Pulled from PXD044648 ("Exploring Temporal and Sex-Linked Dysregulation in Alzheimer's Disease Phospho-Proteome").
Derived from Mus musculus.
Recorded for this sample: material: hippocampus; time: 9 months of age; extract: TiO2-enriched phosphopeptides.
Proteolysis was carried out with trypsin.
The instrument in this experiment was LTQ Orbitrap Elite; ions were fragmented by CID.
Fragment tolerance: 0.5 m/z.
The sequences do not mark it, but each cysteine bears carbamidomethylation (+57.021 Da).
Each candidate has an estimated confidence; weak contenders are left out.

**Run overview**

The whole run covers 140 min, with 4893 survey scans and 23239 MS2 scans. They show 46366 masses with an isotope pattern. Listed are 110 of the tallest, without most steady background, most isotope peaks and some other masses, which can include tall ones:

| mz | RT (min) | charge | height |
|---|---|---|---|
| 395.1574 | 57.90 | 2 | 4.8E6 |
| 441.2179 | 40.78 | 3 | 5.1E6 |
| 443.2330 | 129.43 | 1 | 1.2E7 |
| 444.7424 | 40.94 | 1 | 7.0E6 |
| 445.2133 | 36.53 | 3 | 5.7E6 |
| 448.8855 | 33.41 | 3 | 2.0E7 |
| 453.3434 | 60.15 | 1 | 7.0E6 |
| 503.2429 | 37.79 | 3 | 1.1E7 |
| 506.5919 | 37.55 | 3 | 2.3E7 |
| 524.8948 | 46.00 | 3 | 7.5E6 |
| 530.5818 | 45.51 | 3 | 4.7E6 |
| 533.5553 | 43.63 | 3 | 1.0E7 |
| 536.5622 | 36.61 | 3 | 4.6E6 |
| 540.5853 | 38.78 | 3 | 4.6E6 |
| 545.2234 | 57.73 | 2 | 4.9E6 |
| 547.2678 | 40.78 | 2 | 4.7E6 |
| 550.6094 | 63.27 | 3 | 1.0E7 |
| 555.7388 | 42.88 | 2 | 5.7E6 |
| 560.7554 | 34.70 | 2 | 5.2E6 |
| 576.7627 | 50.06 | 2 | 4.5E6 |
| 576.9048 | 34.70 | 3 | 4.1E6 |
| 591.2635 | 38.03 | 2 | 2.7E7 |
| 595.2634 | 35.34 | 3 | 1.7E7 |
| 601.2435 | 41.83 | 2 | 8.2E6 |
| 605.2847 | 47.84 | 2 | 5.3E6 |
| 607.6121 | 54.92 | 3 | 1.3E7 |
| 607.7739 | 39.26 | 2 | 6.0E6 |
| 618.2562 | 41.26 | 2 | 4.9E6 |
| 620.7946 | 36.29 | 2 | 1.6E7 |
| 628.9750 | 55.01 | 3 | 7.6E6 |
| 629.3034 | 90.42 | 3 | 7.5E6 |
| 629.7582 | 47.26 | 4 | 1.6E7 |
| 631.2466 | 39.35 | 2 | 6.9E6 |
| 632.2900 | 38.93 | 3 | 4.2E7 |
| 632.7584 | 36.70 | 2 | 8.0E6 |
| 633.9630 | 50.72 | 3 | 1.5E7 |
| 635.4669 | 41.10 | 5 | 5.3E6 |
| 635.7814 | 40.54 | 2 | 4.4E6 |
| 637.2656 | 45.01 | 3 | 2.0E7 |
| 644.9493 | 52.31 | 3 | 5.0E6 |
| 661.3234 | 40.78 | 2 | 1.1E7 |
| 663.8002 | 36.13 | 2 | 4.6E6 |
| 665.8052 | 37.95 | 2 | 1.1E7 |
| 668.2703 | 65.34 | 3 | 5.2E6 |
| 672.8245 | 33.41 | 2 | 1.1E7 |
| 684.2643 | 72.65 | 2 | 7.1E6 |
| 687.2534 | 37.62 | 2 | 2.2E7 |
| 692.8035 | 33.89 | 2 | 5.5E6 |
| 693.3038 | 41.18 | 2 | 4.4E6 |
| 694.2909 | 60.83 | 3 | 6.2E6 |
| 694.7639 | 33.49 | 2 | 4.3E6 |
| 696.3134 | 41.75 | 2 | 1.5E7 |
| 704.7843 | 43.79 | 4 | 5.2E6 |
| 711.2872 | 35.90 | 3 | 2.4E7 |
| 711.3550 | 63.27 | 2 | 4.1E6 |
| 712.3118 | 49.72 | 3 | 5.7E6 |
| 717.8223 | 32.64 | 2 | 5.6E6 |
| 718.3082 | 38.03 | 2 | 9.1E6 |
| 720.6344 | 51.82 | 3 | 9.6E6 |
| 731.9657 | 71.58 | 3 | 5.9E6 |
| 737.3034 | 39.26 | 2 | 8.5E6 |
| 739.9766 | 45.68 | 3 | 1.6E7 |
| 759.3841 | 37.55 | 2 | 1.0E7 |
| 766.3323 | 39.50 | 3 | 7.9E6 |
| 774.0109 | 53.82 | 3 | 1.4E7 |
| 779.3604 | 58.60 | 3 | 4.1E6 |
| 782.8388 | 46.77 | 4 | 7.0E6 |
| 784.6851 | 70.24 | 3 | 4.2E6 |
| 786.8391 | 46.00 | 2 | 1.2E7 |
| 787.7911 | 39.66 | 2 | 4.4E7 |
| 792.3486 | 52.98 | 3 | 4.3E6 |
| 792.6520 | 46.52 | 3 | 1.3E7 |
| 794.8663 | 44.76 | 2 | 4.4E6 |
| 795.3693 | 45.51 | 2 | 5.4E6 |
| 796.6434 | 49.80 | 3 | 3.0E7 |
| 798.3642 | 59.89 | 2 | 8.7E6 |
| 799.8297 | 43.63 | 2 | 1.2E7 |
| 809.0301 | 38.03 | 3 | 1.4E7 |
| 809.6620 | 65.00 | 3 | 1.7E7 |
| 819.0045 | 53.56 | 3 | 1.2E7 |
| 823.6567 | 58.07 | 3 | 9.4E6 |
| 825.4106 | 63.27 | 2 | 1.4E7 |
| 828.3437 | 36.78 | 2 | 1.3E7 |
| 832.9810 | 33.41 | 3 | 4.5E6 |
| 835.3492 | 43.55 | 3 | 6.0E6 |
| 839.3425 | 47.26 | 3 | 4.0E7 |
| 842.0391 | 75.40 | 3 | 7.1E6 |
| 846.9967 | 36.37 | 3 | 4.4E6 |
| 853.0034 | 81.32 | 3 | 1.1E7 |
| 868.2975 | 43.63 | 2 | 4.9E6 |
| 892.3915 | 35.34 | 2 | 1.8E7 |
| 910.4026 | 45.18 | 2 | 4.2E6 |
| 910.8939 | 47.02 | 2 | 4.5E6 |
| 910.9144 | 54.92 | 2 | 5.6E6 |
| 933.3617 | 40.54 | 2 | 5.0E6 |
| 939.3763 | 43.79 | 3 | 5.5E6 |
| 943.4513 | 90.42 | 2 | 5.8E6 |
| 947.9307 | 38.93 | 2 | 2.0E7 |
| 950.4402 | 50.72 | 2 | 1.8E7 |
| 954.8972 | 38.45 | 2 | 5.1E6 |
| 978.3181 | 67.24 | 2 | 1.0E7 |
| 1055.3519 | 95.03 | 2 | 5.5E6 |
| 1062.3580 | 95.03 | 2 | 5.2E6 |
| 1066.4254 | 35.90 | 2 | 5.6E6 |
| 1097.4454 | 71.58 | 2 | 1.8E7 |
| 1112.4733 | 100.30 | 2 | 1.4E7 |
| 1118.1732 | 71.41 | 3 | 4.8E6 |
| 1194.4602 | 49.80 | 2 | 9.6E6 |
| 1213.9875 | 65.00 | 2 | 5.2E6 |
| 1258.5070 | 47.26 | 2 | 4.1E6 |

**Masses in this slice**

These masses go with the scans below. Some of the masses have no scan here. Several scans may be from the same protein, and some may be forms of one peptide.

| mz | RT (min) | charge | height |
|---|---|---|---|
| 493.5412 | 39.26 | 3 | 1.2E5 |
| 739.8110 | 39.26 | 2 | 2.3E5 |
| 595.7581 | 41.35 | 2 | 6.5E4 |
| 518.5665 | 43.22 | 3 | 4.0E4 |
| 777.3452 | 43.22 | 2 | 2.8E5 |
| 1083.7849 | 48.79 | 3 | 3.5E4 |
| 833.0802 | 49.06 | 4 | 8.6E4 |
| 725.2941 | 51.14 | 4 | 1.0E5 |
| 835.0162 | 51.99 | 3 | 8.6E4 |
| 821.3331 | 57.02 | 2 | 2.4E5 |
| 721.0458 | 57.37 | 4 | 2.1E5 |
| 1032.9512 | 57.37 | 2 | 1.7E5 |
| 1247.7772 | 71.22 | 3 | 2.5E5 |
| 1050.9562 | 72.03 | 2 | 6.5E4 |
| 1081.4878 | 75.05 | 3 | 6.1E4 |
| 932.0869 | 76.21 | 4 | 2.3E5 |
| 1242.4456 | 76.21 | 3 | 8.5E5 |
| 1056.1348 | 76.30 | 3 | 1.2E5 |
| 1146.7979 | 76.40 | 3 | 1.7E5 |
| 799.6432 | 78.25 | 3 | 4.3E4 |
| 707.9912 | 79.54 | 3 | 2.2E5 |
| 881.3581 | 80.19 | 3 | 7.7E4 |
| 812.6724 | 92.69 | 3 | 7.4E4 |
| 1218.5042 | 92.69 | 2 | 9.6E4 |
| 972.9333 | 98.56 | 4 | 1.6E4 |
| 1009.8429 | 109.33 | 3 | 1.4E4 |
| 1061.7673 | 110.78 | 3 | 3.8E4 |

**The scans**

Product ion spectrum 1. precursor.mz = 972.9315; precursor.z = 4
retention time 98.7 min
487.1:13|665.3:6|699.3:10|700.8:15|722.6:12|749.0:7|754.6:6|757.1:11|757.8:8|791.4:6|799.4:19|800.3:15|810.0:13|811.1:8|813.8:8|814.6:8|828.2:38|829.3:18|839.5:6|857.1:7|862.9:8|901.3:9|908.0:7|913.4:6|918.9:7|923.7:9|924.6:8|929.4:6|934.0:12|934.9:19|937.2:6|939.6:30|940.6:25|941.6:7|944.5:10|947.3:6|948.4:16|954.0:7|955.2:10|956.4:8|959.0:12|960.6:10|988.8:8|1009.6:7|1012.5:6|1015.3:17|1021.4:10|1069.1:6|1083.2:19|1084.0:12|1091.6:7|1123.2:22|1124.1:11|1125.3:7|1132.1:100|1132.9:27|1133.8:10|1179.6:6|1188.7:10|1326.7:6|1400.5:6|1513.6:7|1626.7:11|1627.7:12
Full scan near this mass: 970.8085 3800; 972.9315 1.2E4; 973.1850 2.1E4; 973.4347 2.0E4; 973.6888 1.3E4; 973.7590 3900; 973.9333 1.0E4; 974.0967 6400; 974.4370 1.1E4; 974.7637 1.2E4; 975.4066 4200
Top hit: ESGLDYYPPSQYLLPVLEQDGAENTQDS[Phospho]PDGPASR
Est. probability: 55%
Other contenders: ESGLDYYPPSQYLLPVLEQDGAENT[Phospho]QDSPDGPASR - 30%
From: E3 ubiquitin-protein ligase LRSAM1 (Lrsam1, Q80ZI6)
Annotated peaks (best match): 487.1 [y5], 699.3 [y7 +PD], 791.4 [y15^2], 1132.1 [y21^2], 1188.7 [y22^2 +L], 1326.7 [y24^2 +YL], 665.3 [b6], 828.2 [b7 +Y], 1400.5 [b12], 700.8 [b12^2], 1513.6 [b13 +L], 1626.7 [b14 +L], 1179.6 [y22-18^2], 1083.2 [y21-98^2 or y20^2], 948.4 [precursor-98^4], 829.3 [b7+i], 1627.7 [b14+i]

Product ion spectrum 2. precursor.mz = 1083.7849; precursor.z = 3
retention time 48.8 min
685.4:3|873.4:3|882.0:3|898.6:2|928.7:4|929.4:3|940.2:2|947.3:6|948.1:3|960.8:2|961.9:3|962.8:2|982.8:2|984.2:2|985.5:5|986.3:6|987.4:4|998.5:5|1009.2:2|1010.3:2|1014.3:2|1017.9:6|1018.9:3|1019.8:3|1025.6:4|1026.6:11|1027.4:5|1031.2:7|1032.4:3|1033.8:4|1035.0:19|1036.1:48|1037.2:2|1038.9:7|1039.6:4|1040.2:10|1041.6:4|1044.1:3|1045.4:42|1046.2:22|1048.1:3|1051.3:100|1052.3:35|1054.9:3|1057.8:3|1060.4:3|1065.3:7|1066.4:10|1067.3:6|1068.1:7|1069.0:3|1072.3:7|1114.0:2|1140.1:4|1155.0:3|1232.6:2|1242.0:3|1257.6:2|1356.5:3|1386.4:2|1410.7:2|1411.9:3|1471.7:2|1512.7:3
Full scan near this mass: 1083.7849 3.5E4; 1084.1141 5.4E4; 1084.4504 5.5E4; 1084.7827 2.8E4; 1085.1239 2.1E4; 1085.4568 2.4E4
Top hit: HSSDVLKEESEDDQNHS[Phospho]DEDNTEVSPVK
Est. probability: 85%
Other contenders: anything else - 15%
From: Ras-specific guanine nucleotide-releasing factor 1 (Rasgrf1, P27671)
Annotated peaks: 873.4 [y8], 1232.6 [y11 +DED], 1242.0 [y21^2], 1025.6 [b9], 1356.5 [b12 +SED], 1471.7 [b13 +D], 1035.0 [b27^3], 1017.9 [b18-98^2], 1140.1 [b20-98^2], 1051.3 [precursor-98^3]

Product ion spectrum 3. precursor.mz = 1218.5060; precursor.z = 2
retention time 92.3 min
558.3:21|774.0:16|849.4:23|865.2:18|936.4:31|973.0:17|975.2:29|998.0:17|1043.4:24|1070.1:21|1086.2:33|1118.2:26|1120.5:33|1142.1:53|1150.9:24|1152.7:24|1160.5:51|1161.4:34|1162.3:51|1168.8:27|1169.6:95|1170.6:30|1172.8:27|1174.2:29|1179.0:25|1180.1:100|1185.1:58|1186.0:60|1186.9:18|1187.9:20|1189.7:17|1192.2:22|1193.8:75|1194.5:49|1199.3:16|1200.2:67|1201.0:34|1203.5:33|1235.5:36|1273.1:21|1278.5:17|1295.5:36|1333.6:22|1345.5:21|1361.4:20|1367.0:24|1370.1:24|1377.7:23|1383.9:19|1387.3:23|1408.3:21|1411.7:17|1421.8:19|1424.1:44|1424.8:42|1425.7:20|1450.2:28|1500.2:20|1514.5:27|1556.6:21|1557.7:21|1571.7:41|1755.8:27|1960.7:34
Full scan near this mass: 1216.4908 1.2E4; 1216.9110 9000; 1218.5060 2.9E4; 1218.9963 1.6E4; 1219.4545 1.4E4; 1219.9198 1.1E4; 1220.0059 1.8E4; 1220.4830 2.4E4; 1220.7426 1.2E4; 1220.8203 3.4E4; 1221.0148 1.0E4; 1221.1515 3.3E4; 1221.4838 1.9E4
Top hit: [Acetyl]-ASGDDS[Phospho]PIFEDDESPLYSLEK
Est. probability: 90%
Other contenders: [Acetyl]-AS[Phospho]GDDSPIFEDDESPLYSLEK - 10%
From: Fas apoptotic inhibitory molecule 1 (Faim, D3Z3C1)
Annotated peaks (best match): 849.4 [y7], 936.4 [y8 +S], 1295.5 [y11 +DDE], 1424.8 [y12 +E], 1571.7 [y13 +F], 975.2 [y16^2 +S[Phospho]PI], 1162.3 [y20^2], 865.2 [b8], 1960.7 [b17], 1278.5 [y11-17], 1043.4 [b10-98], 1169.6 [precursor-98^2], 1425.7 [y12+i]

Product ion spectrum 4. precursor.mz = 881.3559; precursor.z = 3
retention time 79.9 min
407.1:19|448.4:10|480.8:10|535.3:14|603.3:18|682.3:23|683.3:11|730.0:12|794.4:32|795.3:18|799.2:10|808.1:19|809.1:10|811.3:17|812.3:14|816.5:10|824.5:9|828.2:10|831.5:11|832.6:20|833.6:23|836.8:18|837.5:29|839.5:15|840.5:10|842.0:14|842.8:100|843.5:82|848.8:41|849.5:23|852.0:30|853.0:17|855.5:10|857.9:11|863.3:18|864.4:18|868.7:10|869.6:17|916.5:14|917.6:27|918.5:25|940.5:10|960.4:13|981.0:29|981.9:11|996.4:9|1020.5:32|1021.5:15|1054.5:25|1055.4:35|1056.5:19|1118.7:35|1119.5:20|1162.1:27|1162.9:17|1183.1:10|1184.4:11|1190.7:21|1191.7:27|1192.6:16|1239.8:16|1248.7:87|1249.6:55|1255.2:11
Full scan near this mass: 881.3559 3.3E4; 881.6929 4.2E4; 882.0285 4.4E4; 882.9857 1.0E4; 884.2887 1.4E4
Top hit: RPDYAPMES[Phospho]SDEEDEEFQFIK
Est. probability: 55%
Other contenders: RPDYAPMESS[Phospho]DEEDEEFQFIK - 45%
From: Microfibrillar-associated protein 1A (Mfap1a, C0HKD8)
Annotated peaks (best match): 407.1 [y3 +FIK], 535.3 [y4 +Q], 682.3 [y5 +F], 811.3 [y6 +E], 940.5 [y7 +E], 1055.4 [y8 +D], 1184.4 [y9 +E], 842.0 [y13^2], 1020.5 [y16^2 +PME], 603.3 [b5], 831.5 [b7 +PM], 960.4 [b8 +E], 480.8 [b8^2], 730.0 [b12^2], 794.4 [b13^2 +E], 852.0 [b14^2 +D], 916.5 [b15^2 +E], 981.0 [b16^2 +E], 1054.5 [b17^2 +F], 1118.7 [b18^2 +Q], 1248.7 [b20^2 +FI], 842.8 [b14-18^2], 848.8 [precursor-98^3], 683.3 [y5+i], 1056.5 [y8+i]

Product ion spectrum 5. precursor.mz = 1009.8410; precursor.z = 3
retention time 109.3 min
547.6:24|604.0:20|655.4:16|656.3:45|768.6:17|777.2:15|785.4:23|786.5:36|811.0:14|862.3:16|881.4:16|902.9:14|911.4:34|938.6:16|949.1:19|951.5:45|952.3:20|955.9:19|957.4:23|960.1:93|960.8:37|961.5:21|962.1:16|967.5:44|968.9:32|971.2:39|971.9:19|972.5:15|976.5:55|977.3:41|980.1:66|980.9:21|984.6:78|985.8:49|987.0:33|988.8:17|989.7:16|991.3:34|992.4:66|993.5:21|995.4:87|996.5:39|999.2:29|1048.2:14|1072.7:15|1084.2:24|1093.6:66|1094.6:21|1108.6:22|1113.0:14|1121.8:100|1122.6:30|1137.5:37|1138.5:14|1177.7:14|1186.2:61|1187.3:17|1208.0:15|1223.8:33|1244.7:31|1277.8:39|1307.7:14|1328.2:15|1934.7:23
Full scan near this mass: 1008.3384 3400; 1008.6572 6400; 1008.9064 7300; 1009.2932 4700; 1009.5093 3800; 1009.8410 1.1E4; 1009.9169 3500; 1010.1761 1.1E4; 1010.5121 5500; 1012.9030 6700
Top hit: GGQAVDSGIPLLSVS[Phospho]DPFIPLQVPDAPEK isolated at M+1
Est. probability: 45%
Other contenders: GGQAVDSGIPLLS[Phospho]VSDPFIPLQVPDAPEK isolated at M+1 - 40%
From: AP2-associated protein kinase 1 (Aak1, Q3UHJ0)
Annotated peaks (best match): 656.3 [y6], 1093.6 [y10], 547.6 [y10^2], 604.0 [y11^2 +I], 960.1 [y17^2], 1121.8 [y20^2 +PLL], 1307.7 [y24^2], 785.4 [b9], 995.4 [b11 +PL], 1108.6 [b12 +L], 911.4 [b18^2], 1186.2 [b23^2], 862.3 [b18-98^2], 1137.5 [b23-98^2], 1072.7 [b21^2 or y20-98^2], 976.5 [precursor-98^3], 1094.6 [y10+i]

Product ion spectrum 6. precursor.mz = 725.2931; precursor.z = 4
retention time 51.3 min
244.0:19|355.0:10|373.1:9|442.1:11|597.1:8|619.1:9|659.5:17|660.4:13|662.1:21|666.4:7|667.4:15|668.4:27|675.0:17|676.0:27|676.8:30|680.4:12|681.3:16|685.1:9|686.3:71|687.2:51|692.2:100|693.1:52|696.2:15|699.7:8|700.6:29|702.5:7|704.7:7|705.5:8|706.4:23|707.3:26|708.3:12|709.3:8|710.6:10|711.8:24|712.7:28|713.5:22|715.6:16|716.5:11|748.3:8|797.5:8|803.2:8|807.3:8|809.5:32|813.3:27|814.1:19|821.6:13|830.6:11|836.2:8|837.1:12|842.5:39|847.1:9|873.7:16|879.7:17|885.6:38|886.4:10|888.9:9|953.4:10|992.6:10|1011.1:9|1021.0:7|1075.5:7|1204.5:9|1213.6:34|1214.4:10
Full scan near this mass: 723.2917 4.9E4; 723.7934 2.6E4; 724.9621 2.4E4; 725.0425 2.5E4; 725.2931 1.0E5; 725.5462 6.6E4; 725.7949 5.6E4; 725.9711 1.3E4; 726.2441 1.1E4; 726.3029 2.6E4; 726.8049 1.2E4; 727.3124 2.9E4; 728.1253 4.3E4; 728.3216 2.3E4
Top hit: ETQT[Phospho]PLATHQSEEDEEDEEM[Oxidation]VEPK isolated at M+1
Est. probability: 65%
Other contenders: ET[Phospho]QTPLATHQSEEDEEDEEM[Oxidation]VEPK isolated at M+1 - 15%; ETQTPLATHQS[Phospho]EEDEEDEEM[Oxidation]VEPK isolated at M+1 - 10%
From: Cytoplasmic dynein 1 intermediate chain 1 (Dync1i1, O88485)
Annotated peaks (best match): 244.0 [y2 +PK], 373.1 [y3 +E], 748.3 [y6 +EM[Oxidation]V], 992.6 [y8 +DE], 659.5 [y16^3], 702.5 [b12^2], 888.9 [b15^2 +EDE], 953.4 [b16^2 +E], 1011.1 [b17^2 +D], 1075.5 [b18^2 +E], 1213.6 [b20^2 +EM[Oxidation]], 442.1 [b4-98], 1204.5 [b20-18^2], 619.1 [y5 or b5-18], 847.1 [y14-18^2 or y21^3], 700.6 [precursor-98^4]

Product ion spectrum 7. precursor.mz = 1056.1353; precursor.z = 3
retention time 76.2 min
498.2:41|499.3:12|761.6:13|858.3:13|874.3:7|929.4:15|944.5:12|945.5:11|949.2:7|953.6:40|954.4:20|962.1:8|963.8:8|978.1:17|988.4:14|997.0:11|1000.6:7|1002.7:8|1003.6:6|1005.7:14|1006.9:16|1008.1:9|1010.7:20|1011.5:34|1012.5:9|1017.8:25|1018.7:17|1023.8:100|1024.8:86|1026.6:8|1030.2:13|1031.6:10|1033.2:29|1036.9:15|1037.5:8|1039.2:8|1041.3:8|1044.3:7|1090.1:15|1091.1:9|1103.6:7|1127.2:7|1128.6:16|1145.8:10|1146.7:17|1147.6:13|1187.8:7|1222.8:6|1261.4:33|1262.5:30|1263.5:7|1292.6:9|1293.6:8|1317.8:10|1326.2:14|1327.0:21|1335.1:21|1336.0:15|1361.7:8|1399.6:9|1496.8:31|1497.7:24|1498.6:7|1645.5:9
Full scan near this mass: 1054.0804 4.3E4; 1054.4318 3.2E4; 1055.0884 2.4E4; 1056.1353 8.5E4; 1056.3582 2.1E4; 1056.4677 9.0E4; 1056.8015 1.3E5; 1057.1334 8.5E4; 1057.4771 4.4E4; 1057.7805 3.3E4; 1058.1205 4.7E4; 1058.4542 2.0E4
Top hit: WALSTEDANASDPSAEGTAS[Phospho]PESDAQPLIR
Est. probability: 60%
Other contenders: WALSTEDANASDPSAEGTASPES[Phospho]DAQPLIR - 25%; anything else - 15%
From: Cytospin-B (Specc1, Q5SXY1)
Annotated peaks (best match): 498.2 [y4], 1292.6 [y11], 761.6 [y14^2 +GTA], 953.6 [y18^2], 1090.1 [y21^2 +ASD], 874.3 [b8], 988.4 [b9 +N], 1261.4 [b12 +ASD], 1645.5 [b16], 1335.1 [b26^2], 1496.8 [b29^2 +PLI], 944.5 [y18-18^2], 962.1 [y19-98^2], 1005.7 [y20-98^2], 1326.2 [b26-18^2], 1041.3 [b10-18 or y21-98^2], 1023.8 [precursor-98^3], 499.3 [y4+i], 1262.5 [b12+i], 1293.6 [y11+i]

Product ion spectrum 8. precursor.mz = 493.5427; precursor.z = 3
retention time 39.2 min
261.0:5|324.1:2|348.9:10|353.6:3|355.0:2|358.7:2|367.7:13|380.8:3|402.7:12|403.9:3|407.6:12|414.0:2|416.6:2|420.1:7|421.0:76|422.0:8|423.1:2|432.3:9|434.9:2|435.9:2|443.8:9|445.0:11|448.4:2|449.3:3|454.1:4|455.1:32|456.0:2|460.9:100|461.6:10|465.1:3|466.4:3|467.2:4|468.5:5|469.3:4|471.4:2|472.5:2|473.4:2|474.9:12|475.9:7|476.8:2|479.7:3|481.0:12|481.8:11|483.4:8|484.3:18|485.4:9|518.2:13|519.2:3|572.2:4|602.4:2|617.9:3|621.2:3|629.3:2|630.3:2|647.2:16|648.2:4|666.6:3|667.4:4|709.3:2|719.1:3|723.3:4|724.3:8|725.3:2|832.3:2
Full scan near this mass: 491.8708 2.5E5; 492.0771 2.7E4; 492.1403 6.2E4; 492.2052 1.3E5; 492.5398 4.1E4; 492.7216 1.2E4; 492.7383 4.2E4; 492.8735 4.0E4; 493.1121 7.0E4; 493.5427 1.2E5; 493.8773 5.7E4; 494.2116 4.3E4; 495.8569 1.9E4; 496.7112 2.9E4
Top hit: IGHDS[Phospho]ELENQEK
Est. probability: 99%
Other contenders: none
From: Cytoplasmic dynein 1 intermediate chain 1 (Dync1i1, O88485)
Annotated peaks: 518.2 [y4], 647.2 [y5 +E], 380.8 [y6^2 +L], 719.1 [b6], 832.3 [b7 +L], 602.4 [b10^2 +ENQ], 479.7 [y8-98^2], 572.2 [b5-18], 621.2 [b6-98], 367.7 [b7-98^2], 407.6 [b7-18^2], 432.3 [b8-98^2], 617.9 [b11-98^2], 460.9 [precursor-98^3], 519.2 [y4+i], 648.2 [y5+i]

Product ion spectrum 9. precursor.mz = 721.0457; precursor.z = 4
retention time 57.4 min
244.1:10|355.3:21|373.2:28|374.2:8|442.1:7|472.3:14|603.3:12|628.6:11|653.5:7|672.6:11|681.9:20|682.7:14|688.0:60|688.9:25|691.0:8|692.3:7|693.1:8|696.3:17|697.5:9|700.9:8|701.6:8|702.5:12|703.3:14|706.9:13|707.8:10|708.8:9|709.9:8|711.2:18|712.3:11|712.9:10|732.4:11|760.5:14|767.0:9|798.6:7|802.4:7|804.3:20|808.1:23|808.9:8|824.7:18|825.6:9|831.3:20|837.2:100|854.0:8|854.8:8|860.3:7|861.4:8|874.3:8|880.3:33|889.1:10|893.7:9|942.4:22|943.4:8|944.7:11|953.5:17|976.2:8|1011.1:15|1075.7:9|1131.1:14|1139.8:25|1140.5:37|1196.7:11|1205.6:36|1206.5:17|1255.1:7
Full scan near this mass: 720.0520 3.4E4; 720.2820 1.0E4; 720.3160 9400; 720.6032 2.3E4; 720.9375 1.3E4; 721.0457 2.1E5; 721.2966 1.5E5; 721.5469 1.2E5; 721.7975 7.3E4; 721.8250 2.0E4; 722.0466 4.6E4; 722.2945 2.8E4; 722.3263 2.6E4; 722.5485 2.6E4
Top hit: ETQT[Phospho]PLATHQSEEDEEDEEMVEPK
Est. probability: 70%
Other contenders: ET[Phospho]QTPLATHQSEEDEEDEEMVEPK - 15%; ETQTPLATHQS[Phospho]EEDEEDEEMVEPK - 5%; ETQTPLAT[Phospho]HQSEEDEEDEEMVEPK - 5%
From: Cytoplasmic dynein 1 intermediate chain 1 (Dync1i1, O88485)
Annotated peaks (best match): 244.1 [y2 +PK], 373.2 [y3 +E], 472.3 [y4 +V], 603.3 [y5 +M], 732.4 [y6 +E], 861.4 [y7 +E], 976.2 [y8 +D], 688.0 [y17^3], 702.5 [b12^2], 767.0 [b13^2 +E], 824.7 [b14^2 +D], 889.1 [b15^2 +E], 953.5 [b16^2 +E], 1011.1 [b17^2 +D], 1075.7 [b18^2 +E], 1139.8 [b19^2 +E], 1205.6 [b20^2 +M], 1255.1 [b21^2 +V], 355.3 [y3-18], 442.1 [b4-98], 653.5 [b12-98^2], 1131.1 [b19-18^2], 1196.7 [b20-18^2], 804.3 [y13^2 or b7-17], 374.2 [y3+i]

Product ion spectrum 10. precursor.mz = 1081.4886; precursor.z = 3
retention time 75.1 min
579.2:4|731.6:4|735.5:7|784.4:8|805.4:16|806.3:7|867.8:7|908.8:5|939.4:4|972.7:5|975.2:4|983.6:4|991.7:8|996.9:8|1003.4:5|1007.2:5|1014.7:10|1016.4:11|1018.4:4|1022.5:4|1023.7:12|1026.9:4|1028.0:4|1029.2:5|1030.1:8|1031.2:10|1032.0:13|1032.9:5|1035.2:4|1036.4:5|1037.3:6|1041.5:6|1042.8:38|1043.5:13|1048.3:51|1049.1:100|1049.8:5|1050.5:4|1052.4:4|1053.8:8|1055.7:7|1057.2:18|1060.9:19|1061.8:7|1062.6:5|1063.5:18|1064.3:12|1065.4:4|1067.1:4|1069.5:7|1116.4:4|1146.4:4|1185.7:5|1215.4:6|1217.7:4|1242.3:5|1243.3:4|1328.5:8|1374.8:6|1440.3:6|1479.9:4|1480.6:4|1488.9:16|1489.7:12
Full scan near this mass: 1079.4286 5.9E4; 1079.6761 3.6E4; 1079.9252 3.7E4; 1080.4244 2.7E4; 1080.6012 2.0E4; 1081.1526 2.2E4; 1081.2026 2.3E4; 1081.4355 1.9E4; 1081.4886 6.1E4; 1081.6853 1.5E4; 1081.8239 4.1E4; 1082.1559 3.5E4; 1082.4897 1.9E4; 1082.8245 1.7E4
Top hit: HQMSCDDIEVLSTGTPLQQES[Phospho]PELYRK isolated at M+1
Est. probability: 80%
Other contenders: anything else - 20%
From: Junctophilin-3 (Jph3, Q9ET77), if the peptide is right
Annotated peaks: 805.4 [y6], 972.7 [y7 +S[Phospho]], 1063.5 [y18^2], 1242.3 [y21^2 +DIE], 1488.9 [y25^2], 1116.4 [b9], 1215.4 [b10 +V], 1328.5 [b11 +L], 1007.2 [b18^2], 1003.4 [y8-98], 735.5 [y12-98^2], 784.4 [y12^2 or y20-18^3], 1048.3 [precursor-98^3], 806.3 [y6+i]

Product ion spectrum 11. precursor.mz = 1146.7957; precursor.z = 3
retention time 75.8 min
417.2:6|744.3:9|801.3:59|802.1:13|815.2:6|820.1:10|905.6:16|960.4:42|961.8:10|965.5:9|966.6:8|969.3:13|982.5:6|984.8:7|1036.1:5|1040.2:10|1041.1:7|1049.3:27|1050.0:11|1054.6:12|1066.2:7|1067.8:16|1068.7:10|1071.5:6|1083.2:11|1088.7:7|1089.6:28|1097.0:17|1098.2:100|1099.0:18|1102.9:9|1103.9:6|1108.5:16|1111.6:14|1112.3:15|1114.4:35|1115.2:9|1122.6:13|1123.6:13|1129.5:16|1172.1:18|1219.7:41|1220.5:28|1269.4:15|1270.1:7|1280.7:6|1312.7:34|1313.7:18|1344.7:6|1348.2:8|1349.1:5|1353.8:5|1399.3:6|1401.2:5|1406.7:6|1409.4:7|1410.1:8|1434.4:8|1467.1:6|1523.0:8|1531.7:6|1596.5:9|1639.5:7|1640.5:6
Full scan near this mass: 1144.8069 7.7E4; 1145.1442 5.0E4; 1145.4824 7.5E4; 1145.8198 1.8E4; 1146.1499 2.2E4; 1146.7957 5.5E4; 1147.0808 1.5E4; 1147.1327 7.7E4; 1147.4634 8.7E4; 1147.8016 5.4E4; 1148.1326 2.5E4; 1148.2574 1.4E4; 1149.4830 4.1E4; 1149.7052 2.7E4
Top hit: LTVEEATASVSEGGGLQGISM[Oxidation]KDS[Phospho]DEEDEEDD
Est. probability: 50%
Other contenders: LTVEEATASVSEGGGLQGIS[Phospho]M[Oxidation]KDSDEEDEEDD - 45%
From: Calcium-dependent secretion activator 1 (Cadps, Q80TJ1)
Annotated peaks (best match): 1639.5 [y13], 905.6 [y15^2 +GI], 969.3 [y16^2 +Q], 1054.6 [y18^2 +GL], 1083.2 [y19^2 +G], 1111.6 [y20^2 +G], 1219.7 [y22^2 +SE], 1269.4 [y23^2 +V], 1312.7 [y24^2 +S], 1348.2 [y25^2 +A], 1434.4 [y27^2 +AT], 744.3 [b7], 1088.7 [b11], 1344.7 [b26^2], 1409.4 [b27^2 +E], 960.4 [y16-18^2], 1114.4 [precursor-98^3], 1640.5 [y13+i]

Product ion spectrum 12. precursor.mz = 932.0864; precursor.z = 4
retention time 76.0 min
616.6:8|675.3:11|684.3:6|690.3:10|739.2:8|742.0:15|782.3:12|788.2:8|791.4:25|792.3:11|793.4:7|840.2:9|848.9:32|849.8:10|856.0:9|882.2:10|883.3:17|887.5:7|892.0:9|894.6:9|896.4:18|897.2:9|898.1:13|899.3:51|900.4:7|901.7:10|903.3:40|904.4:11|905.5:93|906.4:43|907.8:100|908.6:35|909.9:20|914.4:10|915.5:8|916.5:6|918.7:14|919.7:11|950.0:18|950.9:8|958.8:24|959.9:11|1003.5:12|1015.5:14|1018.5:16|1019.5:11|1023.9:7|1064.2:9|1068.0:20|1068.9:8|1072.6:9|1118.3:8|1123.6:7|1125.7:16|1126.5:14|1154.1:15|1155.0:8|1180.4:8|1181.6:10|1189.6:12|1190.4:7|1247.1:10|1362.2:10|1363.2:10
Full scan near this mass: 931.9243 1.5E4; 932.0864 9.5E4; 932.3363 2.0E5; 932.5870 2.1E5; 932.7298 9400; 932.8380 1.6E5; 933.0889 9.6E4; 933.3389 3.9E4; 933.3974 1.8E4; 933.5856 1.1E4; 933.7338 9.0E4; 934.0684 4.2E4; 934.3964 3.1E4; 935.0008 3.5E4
Top hit: FSEMMDHMGGDEDVDLPEVDGADDDSQDS[Phospho]DDEK
Est. probability: 90%
Other contenders: FSEMMDHMGGDEDVDLPEVDGADDDS[Phospho]QDSDDEK - 10%
From: Prostaglandin E synthase 3 (Ptges3, Q9R0Q7)
Annotated peaks (best match): 788.2 [y6], 1003.5 [y8 +SQ], 1118.3 [y9 +D], 958.8 [y17^2], 1015.5 [y18^2 +L], 1123.6 [b10], 684.3 [b12^2 +DE], 742.0 [b13^2 +D], 791.4 [b14^2 +V], 848.9 [b15^2 +D], 905.5 [b16^2 +L], 1018.5 [b18^2 +PE], 1068.0 [b19^2 +V], 1125.7 [b20^2 +D], 1154.1 [b21^2 +G], 1189.6 [b22^2 +A], 1247.1 [b23^2 +D], 1362.2 [b25^2 +DD], 690.3 [y6-98], 899.3 [y7-17], 1023.9 [y19-98^2], 896.4 [b16-18^2], 1180.4 [y21^2 or b22-18^2], 907.8 [precursor-98^4], 900.4 [y7-17+i]

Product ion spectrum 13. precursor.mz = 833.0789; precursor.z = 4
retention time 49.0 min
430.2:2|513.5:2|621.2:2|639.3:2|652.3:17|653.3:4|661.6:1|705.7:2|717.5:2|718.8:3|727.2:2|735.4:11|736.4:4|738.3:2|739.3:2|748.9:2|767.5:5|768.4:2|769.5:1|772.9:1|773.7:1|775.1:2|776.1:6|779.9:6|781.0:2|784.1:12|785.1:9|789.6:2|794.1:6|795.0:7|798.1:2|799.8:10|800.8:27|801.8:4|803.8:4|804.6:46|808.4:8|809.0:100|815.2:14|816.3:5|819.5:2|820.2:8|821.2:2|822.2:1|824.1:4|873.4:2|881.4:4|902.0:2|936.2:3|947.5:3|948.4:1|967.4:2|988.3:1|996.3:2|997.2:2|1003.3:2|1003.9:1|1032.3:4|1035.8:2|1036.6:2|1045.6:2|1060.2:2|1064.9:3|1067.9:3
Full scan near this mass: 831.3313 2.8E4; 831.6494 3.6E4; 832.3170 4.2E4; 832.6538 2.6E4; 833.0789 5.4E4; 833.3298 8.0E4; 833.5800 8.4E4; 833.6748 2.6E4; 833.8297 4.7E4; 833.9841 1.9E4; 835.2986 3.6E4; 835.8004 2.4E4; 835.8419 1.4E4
Top hit: HSSDVLKEES[Phospho]EDDQNHSDEDNTEVS[Phospho]PVK
Est. probability: 35%
Other contenders: HSSDVLKEES[Phospho]EDDQNHS[Phospho]DEDNTEVSPVK - 25%; HSSDVLKEESEDDQNHS[Phospho]DEDNTEVS[Phospho]PVK - 10%; anything else - 30%
From: Ras-specific guanine nucleotide-releasing factor 1 (Rasgrf1, P27671), if the peptide is right
Annotated peaks (best match): 738.3 [y6], 947.5 [y16^2], 767.5 [b7], 718.8 [b12^2], 652.3 [b11-18^2], 727.2 [b13-98^2], 809.0 [precursor-98^4], 768.4 [b7+i]

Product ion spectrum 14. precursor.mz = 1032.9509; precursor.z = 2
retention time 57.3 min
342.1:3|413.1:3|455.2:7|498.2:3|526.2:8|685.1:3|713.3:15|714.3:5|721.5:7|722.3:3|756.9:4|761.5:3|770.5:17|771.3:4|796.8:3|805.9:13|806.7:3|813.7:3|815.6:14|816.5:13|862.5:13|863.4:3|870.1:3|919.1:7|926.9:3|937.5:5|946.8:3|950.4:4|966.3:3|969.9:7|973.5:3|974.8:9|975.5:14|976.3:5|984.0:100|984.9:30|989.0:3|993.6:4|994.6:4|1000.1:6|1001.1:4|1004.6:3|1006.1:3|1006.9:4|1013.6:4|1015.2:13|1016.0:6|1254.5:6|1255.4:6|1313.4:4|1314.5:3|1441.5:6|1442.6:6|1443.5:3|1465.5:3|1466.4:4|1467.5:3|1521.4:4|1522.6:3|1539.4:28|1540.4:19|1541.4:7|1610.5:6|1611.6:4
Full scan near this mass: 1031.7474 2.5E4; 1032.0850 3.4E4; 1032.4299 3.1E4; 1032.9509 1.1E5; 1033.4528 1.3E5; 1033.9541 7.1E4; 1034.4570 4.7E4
Top hit: DIILAPESCEGS[Phospho]PSSAHSK
Est. probability: 80%
Other contenders: DIILAPESCEGSPSSAHS[Phospho]K - 5%; DIILAPESCEGSPSS[Phospho]AHSK - 5%
From: Lethal(2) giant larvae protein homolog 1 (Llgl1, Q80Y17)
Annotated peaks (best match): 713.3 [y7], 1313.4 [y12], 1442.6 [y13 +E], 1539.4 [y14 +P], 770.5 [y14^2], 1610.5 [y15 +A], 805.9 [y15^2], 862.5 [y16^2 +L], 975.5 [y18^2 +II], 342.1 [b3 +DII], 455.2 [b4 +L], 526.2 [b5 +A], 1441.5 [y14-98], 1521.4 [y14-18], 756.9 [y15-98^2], 1254.5 [b12-98], 498.2 [a5], 984.0 [precursor-98^2], 714.3 [y7+i], 1255.4 [b12-98+i], 1314.5 [y12+i], 1443.5 [y13+i], 1540.4 [y14+i], 1611.6 [y15+i]

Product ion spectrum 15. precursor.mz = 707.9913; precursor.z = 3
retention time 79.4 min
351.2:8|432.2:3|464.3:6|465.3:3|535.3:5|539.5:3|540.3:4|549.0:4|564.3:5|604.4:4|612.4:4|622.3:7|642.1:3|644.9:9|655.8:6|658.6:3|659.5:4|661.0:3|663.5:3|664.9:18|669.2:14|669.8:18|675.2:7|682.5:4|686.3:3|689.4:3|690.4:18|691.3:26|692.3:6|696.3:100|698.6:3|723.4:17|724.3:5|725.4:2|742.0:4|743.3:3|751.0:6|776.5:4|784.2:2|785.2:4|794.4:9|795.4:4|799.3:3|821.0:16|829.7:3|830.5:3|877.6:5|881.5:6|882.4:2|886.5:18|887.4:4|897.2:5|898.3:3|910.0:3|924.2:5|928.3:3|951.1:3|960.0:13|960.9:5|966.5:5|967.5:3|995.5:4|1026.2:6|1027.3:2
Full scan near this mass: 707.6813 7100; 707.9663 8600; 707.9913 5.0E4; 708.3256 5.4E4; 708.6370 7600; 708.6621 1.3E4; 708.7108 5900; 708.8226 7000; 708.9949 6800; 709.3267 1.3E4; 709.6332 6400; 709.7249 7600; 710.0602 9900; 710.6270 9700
Top hit: ATLS[Phospho]DSEIETNSATSAIFGK
Est. probability: 55%
Other contenders: ATLSDS[Phospho]EIETNSATSAIFGK - 25%; AT[Phospho]LSDSEIETNSATSAIFGK - 20%
From: MAP kinase-activating death domain protein (Madd, Q80U28)
Annotated peaks (best match): 351.2 [y3 +FGK], 464.3 [y4 +I], 535.3 [y5 +A], 622.3 [y6 +S], 723.4 [y7 +T], 794.4 [y8 +A], 881.5 [y9 +S], 995.5 [y10 +N], 669.8 [y13^2 +IET], 784.2 [b7], 664.9 [b12^2], 886.5 [b17^2], 960.0 [b18^2 +F], 686.3 [b7-98], 799.3 [b8-98], 928.3 [b9-98], 691.3 [b13-18^2], 821.0 [b16-18^2], 724.3 [y7+i], 795.4 [y8+i], 882.4 [y9+i]

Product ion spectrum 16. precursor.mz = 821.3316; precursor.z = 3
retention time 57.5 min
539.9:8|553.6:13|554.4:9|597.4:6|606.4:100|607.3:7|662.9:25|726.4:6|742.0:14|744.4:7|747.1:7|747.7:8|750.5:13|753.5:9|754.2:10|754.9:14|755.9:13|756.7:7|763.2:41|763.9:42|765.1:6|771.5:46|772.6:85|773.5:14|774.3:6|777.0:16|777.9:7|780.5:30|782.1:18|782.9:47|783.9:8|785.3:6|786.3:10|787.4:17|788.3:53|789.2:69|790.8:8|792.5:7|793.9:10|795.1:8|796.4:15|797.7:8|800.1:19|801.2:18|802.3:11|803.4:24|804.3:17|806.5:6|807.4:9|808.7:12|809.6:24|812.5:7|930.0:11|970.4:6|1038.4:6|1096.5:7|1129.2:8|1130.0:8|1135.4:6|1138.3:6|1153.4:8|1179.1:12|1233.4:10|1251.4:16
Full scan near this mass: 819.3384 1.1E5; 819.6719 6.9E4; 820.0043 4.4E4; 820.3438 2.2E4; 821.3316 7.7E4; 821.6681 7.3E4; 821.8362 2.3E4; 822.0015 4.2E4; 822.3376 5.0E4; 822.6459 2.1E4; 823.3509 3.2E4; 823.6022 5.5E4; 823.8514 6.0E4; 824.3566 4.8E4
Top hit: unidentified

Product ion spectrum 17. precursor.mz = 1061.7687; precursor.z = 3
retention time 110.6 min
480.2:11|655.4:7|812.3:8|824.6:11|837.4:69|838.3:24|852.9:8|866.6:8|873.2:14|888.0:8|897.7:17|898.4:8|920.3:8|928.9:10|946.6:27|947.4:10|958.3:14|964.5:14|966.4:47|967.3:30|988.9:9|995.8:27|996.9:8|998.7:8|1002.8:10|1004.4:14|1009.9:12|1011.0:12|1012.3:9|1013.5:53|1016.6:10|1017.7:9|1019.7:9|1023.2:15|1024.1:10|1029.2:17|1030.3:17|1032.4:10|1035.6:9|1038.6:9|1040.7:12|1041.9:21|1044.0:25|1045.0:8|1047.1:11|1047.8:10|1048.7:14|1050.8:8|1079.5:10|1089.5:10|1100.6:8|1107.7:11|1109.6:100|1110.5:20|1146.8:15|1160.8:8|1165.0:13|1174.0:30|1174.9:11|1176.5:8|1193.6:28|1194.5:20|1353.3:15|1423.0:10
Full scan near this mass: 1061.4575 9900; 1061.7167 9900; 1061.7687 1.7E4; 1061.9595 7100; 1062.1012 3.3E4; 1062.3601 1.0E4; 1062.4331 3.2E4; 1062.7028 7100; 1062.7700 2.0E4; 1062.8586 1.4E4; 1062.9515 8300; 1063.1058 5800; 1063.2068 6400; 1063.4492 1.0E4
Top hit: EALFS[Phospho]DDDDDDEEEDAVNLEPFISAFR
Est. probability: 60%
Other contenders: anything else - 40%
From: G-protein coupled receptor-associated sorting protein 1 (Gprasp1, Q5U4C1), if the peptide is right
Annotated peaks: 480.2 [y4], 837.4 [y7 +PFI], 966.4 [y8 +E], 1079.5 [y9 +L], 1193.6 [y10 +N], 1048.7 [y18^2], 995.8 [b17^2], 1109.6 [b19^2 +NL], 1176.5 [y10-17], 1044.0 [b18-18^2], 1100.6 [b19-18^2], 1165.0 [b20-18^2], 1029.2 [precursor-98^3], 838.3 [y7+i], 967.3 [y8+i], 1194.5 [y10+i]

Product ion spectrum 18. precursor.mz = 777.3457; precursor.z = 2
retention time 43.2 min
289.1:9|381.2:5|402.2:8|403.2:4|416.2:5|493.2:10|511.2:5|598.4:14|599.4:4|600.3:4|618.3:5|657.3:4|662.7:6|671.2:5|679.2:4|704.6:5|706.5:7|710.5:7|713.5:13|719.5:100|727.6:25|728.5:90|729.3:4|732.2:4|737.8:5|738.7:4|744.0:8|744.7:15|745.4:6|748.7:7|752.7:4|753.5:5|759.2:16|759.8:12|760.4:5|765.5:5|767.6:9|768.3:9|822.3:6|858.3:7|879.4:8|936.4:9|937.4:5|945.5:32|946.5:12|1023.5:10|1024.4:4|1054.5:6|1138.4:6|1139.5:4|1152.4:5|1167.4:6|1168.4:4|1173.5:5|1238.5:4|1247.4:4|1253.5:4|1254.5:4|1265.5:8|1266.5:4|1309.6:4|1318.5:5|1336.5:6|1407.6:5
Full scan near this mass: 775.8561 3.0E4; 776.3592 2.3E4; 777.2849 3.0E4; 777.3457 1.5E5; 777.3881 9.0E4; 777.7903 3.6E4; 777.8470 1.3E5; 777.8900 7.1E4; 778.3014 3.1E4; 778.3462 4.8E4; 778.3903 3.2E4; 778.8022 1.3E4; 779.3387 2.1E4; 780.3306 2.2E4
Top hit: GATADDSGGGS[Phospho]PVLAAK
Est. probability: 99%
Other contenders: none
From: Formin-2 (Fmn2, Q9JL04)
Annotated peaks: 289.1 [y3 +AAK], 402.2 [y4 +L], 598.4 [y6 +PV], 822.3 [y8 +GS[Phospho]], 879.4 [y9 +G], 936.4 [y10 +G], 1023.5 [y11 +S], 1138.4 [y12 +D], 1253.5 [y13 +D], 713.5 [y15^2 +TA], 416.2 [b5], 618.3 [b7 +DS], 732.2 [b9 +GG], 1152.4 [b13], 1265.5 [b14 +L], 1336.5 [b15 +A], 600.3 [b7-18], 657.3 [b8-18], 858.3 [b11-98], 1054.5 [b13-98], 1167.4 [b14-98], 1247.4 [b14-18], 1238.5 [b15-98], 1318.5 [b15-18], 1309.6 [b16-98], 728.5 [precursor-98^2], 768.3 [precursor-18^2], 599.4 [y6+i], 937.4 [y10+i], 1024.4 [y11+i], 1139.5 [y12+i], 1168.4 [b14-98+i], 1254.5 [y13+i], 1266.5 [b14+i]

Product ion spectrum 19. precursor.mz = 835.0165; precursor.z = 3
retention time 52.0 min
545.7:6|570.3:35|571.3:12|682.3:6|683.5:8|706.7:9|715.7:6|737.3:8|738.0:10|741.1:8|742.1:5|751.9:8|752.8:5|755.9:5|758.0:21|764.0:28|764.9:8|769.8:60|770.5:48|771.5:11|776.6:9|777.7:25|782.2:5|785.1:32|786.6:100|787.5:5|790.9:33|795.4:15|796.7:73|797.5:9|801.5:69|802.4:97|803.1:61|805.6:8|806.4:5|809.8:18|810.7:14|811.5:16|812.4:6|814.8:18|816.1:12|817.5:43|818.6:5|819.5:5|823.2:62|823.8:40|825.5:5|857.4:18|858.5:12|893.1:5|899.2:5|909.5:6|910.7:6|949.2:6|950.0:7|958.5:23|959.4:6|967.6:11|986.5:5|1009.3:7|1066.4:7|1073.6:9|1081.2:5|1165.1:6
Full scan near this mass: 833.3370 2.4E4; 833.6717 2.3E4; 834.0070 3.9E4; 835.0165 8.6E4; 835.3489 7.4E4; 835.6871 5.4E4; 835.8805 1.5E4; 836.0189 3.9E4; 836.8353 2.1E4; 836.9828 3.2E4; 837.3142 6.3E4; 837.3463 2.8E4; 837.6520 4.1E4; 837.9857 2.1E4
Top hit: NT[Phospho]QGGHSRNSS[Phospho]GSSESSLPNLAR
Est. probability: 15%
Other contenders: NT[Phospho]QGGHSRNSSGS[Phospho]SESSLPNLAR - 10%; NT[Phospho]QGGHS[Phospho]RNSSGSSESSLPNLAR - 10%; NT[Phospho]QGGHSRNS[Phospho]SGSSESSLPNLAR - 10%; anything else - 55%
From: AP2-associated protein kinase 1 (Aak1, Q3UHJ0), if the peptide is right
Annotated peaks (best match): 570.3 [y5], 683.5 [y6 +L], 770.5 [y7 +S], 857.4 [y8 +S], 986.5 [y9 +E], 1073.6 [y10 +S], 823.8 [b15^2], 967.6 [b18^2 +SSL], 1165.1 [b22^2], 706.7 [b13-18^2], 814.8 [b15-18^2], 958.5 [b18-18^2], 802.4 [precursor-98^3], 571.3 [y5+i], 771.5 [y7+i], 858.5 [y8+i]

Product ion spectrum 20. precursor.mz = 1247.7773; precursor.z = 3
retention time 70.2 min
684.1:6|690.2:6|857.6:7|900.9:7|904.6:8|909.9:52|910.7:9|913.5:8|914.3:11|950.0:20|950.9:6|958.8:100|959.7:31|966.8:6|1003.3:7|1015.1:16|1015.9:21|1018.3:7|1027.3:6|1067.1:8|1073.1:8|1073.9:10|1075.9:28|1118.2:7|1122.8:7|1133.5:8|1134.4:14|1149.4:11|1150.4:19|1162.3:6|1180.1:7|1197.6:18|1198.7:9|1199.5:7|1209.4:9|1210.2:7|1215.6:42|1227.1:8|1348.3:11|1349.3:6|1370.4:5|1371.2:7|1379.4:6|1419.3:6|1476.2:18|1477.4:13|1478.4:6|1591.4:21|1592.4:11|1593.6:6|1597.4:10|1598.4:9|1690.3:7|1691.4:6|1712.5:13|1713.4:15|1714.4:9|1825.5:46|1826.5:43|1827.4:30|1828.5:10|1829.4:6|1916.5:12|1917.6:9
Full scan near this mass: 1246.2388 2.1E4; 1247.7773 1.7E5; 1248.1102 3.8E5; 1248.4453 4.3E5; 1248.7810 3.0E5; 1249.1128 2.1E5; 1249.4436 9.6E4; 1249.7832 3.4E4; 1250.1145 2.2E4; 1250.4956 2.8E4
Top hit: FSEM[Oxidation]MDHMGGDEDVDLPEVDGADDDSQDS[Phospho]DDEK
Est. probability: 30%
Other contenders: FSEMMDHM[Oxidation]GGDEDVDLPEVDGADDDSQDS[Phospho]DDEK - 25%; FSEMM[Oxidation]DHMGGDEDVDLPEVDGADDDSQDS[Phospho]DDEK - 25%; FSEMMDHM[Oxidation]GGDEDVDLPEVDGADDDS[Phospho]QDSDDEK - 5%
From: Prostaglandin E synthase 3 (Ptges3, Q9R0Q7)
Annotated peaks (best match): 1118.2 [y9], 1348.3 [y11 +DD], 1419.3 [y12 +A], 1476.2 [y13 +G], 1591.4 [y14 +D], 1690.3 [y15 +V], 1916.5 [y17 +PE], 958.8 [y17^2], 1015.1 [y18^2 +L], 1122.8 [y20^2 +VD], 1180.1 [y21^2 +D], 1597.4 [b14], 1712.5 [b15 +D], 1825.5 [b16 +L], 1075.9 [b19^2 +PEV], 1133.5 [b20^2 +D], 1197.6 [b22^2 +GA], 1370.4 [b25^2 +DDD], 690.2 [y6-98], 966.8 [y18-98^2], 909.9 [y17-98^2 or y16^2], 1215.6 [precursor-98^3], 1349.3 [y11+i], 1592.4 [y14+i], 1598.4 [b14+i], 1691.4 [y15+i], 1713.4 [b15+i], 1826.5 [b16+i], 1917.6 [y17+i]

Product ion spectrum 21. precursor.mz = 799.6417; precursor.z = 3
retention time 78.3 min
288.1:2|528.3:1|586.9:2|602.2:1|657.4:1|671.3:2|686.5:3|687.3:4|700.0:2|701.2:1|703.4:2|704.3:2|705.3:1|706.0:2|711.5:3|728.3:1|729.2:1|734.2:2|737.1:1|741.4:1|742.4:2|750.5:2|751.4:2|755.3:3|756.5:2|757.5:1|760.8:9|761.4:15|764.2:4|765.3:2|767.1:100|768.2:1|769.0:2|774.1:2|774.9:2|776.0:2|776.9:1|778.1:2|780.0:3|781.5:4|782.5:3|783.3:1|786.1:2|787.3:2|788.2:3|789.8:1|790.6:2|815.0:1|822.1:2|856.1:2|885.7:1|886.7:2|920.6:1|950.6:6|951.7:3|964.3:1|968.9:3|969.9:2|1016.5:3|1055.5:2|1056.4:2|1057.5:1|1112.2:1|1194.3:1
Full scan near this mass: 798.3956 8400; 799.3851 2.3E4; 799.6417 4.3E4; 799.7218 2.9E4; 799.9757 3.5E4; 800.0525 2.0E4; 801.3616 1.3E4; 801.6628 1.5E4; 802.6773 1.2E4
Top hit: DSDRDDFLDDFGS[Phospho]ENEGDLR
Est. probability: 99%
Other contenders: none
From: PDZ domain-containing protein 4 (Pdzd4, Q9QY39)
Annotated peaks: 288.1 [y2 +LR], 761.4 [y19^3], 671.3 [b11^2], 687.3 [b6-17], 767.1 [precursor-98^3]

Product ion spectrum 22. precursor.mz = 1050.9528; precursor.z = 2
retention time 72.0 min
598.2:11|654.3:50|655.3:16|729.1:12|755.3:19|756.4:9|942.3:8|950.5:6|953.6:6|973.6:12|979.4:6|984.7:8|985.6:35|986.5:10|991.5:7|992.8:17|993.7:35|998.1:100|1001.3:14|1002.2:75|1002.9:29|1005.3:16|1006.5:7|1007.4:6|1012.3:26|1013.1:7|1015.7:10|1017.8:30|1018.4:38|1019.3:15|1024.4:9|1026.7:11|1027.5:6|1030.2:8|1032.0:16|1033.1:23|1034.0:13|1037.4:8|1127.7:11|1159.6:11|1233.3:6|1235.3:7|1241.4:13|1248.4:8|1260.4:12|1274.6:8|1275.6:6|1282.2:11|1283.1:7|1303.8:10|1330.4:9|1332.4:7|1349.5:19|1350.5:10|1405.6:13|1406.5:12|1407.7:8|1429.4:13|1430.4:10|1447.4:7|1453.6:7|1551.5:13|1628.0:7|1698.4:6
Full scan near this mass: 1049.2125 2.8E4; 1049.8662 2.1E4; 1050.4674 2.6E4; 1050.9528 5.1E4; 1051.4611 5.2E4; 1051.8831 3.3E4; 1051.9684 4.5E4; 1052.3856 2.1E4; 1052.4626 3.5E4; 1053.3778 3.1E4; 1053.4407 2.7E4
Top hit: AGS[Phospho]DGDIMDSSTETPPISIK
Est. probability: 90%
Other contenders: none
From: Capping protein, Arp2/3 and myosin-I linker protein 2 (Carmil2, Q3V3V9)
Annotated peaks: 654.3 [y6], 755.3 [y7 +T], 985.6 [y9 +TE], 1159.6 [y11 +SS], 1274.6 [y12 +D], 1405.6 [y13 +M], 1015.7 [y19^2], 942.3 [b9], 1447.4 [b14], 598.2 [b7-98], 729.1 [b8-98], 1018.4 [b11-98], 1248.4 [b13-98], 1349.5 [b14-98], 1429.4 [b14-18], 1002.2 [precursor-98^2], 655.3 [y6+i], 756.4 [y7+i], 986.5 [y9+i], 1019.3 [b11-98+i], 1275.6 [y12+i], 1350.5 [b14-98+i], 1406.5 [y13+i], 1430.4 [b14-18+i]

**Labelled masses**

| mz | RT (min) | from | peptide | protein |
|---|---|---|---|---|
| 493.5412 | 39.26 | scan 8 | IGHDS[Phospho]ELENQEK | Dync1i1 |
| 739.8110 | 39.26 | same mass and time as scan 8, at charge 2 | IGHDS[Phospho]ELENQEK | Dync1i1 |
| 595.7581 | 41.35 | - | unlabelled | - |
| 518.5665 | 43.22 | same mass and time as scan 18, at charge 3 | GATADDSGGGS[Phospho]PVLAAK | Fmn2 |
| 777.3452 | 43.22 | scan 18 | GATADDSGGGS[Phospho]PVLAAK | Fmn2 |
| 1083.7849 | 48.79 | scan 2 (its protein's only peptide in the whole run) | HSSDVLKEESEDDQNHS[Phospho]DEDNTEVSPVK | Rasgrf1 (rests on one peptide) |
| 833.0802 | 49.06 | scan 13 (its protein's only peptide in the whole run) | HSSDVLKEES[Phospho]EDDQNHSDEDNTEVS[Phospho]PVK (only a guess) | Rasgrf1, if the peptide is right (rests on one peptide) |
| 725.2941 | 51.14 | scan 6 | ETQT[Phospho]PLATHQSEEDEEDEEM[Oxidation]VEPK isolated at M+1 (site uncertain) | Dync1i1 |
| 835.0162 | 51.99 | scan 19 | NT[Phospho]QGGHSRNSS[Phospho]GSSESSLPNLAR (only a guess) | Aak1, if the peptide is right |
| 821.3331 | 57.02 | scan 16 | unlabelled | - |
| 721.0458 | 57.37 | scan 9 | ETQT[Phospho]PLATHQSEEDEEDEEMVEPK (site uncertain) | Dync1i1 |
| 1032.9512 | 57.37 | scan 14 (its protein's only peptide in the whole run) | DIILAPESCEGS[Phospho]PSSAHSK (site uncertain) | Llgl1 (rests on one peptide) |
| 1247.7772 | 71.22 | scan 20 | FSEM[Oxidation]MDHMGGDEDVDLPEVDGADDDSQDS[Phospho]DDEK (site uncertain) | Ptges3 |
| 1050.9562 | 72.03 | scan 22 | AGS[Phospho]DGDIMDSSTETPPISIK | Carmil2 |
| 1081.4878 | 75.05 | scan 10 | HQMSCDDIEVLSTGTPLQQES[Phospho]PELYRK isolated at M+1 (uncertain) | Jph3, if the peptide is right |
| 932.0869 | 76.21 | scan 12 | FSEMMDHMGGDEDVDLPEVDGADDDSQDS[Phospho]DDEK (site uncertain) | Ptges3 |
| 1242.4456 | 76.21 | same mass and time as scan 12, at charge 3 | FSEMMDHMGGDEDVDLPEVDGADDDSQDS[Phospho]DDEK (site uncertain) | Ptges3 |
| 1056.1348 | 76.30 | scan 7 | WALSTEDANASDPSAEGTAS[Phospho]PESDAQPLIR (site uncertain) | Specc1 |
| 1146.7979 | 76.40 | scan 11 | LTVEEATASVSEGGGLQGISM[Oxidation]KDS[Phospho]DEEDEEDD (site uncertain) | Cadps |
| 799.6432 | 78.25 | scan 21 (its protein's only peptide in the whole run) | DSDRDDFLDDFGS[Phospho]ENEGDLR | Pdzd4 (rests on one peptide) |
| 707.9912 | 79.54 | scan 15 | ATLS[Phospho]DSEIETNSATSAIFGK (site uncertain) | Madd |
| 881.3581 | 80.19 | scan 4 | RPDYAPMES[Phospho]SDEEDEEFQFIK (site uncertain) | Mfap1a |
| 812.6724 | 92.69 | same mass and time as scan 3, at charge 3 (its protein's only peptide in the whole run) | [Acetyl]-ASGDDS[Phospho]PIFEDDESPLYSLEK (site uncertain) | Faim (rests on one peptide) |
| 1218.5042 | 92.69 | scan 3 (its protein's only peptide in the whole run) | [Acetyl]-ASGDDS[Phospho]PIFEDDESPLYSLEK (site uncertain) | Faim (rests on one peptide) |
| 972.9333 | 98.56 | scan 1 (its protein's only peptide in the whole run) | ESGLDYYPPSQYLLPVLEQDGAENTQDS[Phospho]PDGPASR (site uncertain) | Lrsam1 (rests on one peptide) |
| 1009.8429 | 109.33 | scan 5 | GGQAVDSGIPLLSVS[Phospho]DPFIPLQVPDAPEK isolated at M+1 (site uncertain) | Aak1 |
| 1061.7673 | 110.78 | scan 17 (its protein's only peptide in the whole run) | EALFS[Phospho]DDDDDDEEEDAVNLEPFISAFR (uncertain) | Gprasp1, if the peptide is right (rests on one peptide) |

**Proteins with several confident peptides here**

- Scans 6, 8 and 9: 2 peptides of Cytoplasmic dynein 1 intermediate chain 1 (Dync1i1, O88485). These scans cover residues 152-187 of its 628 residues.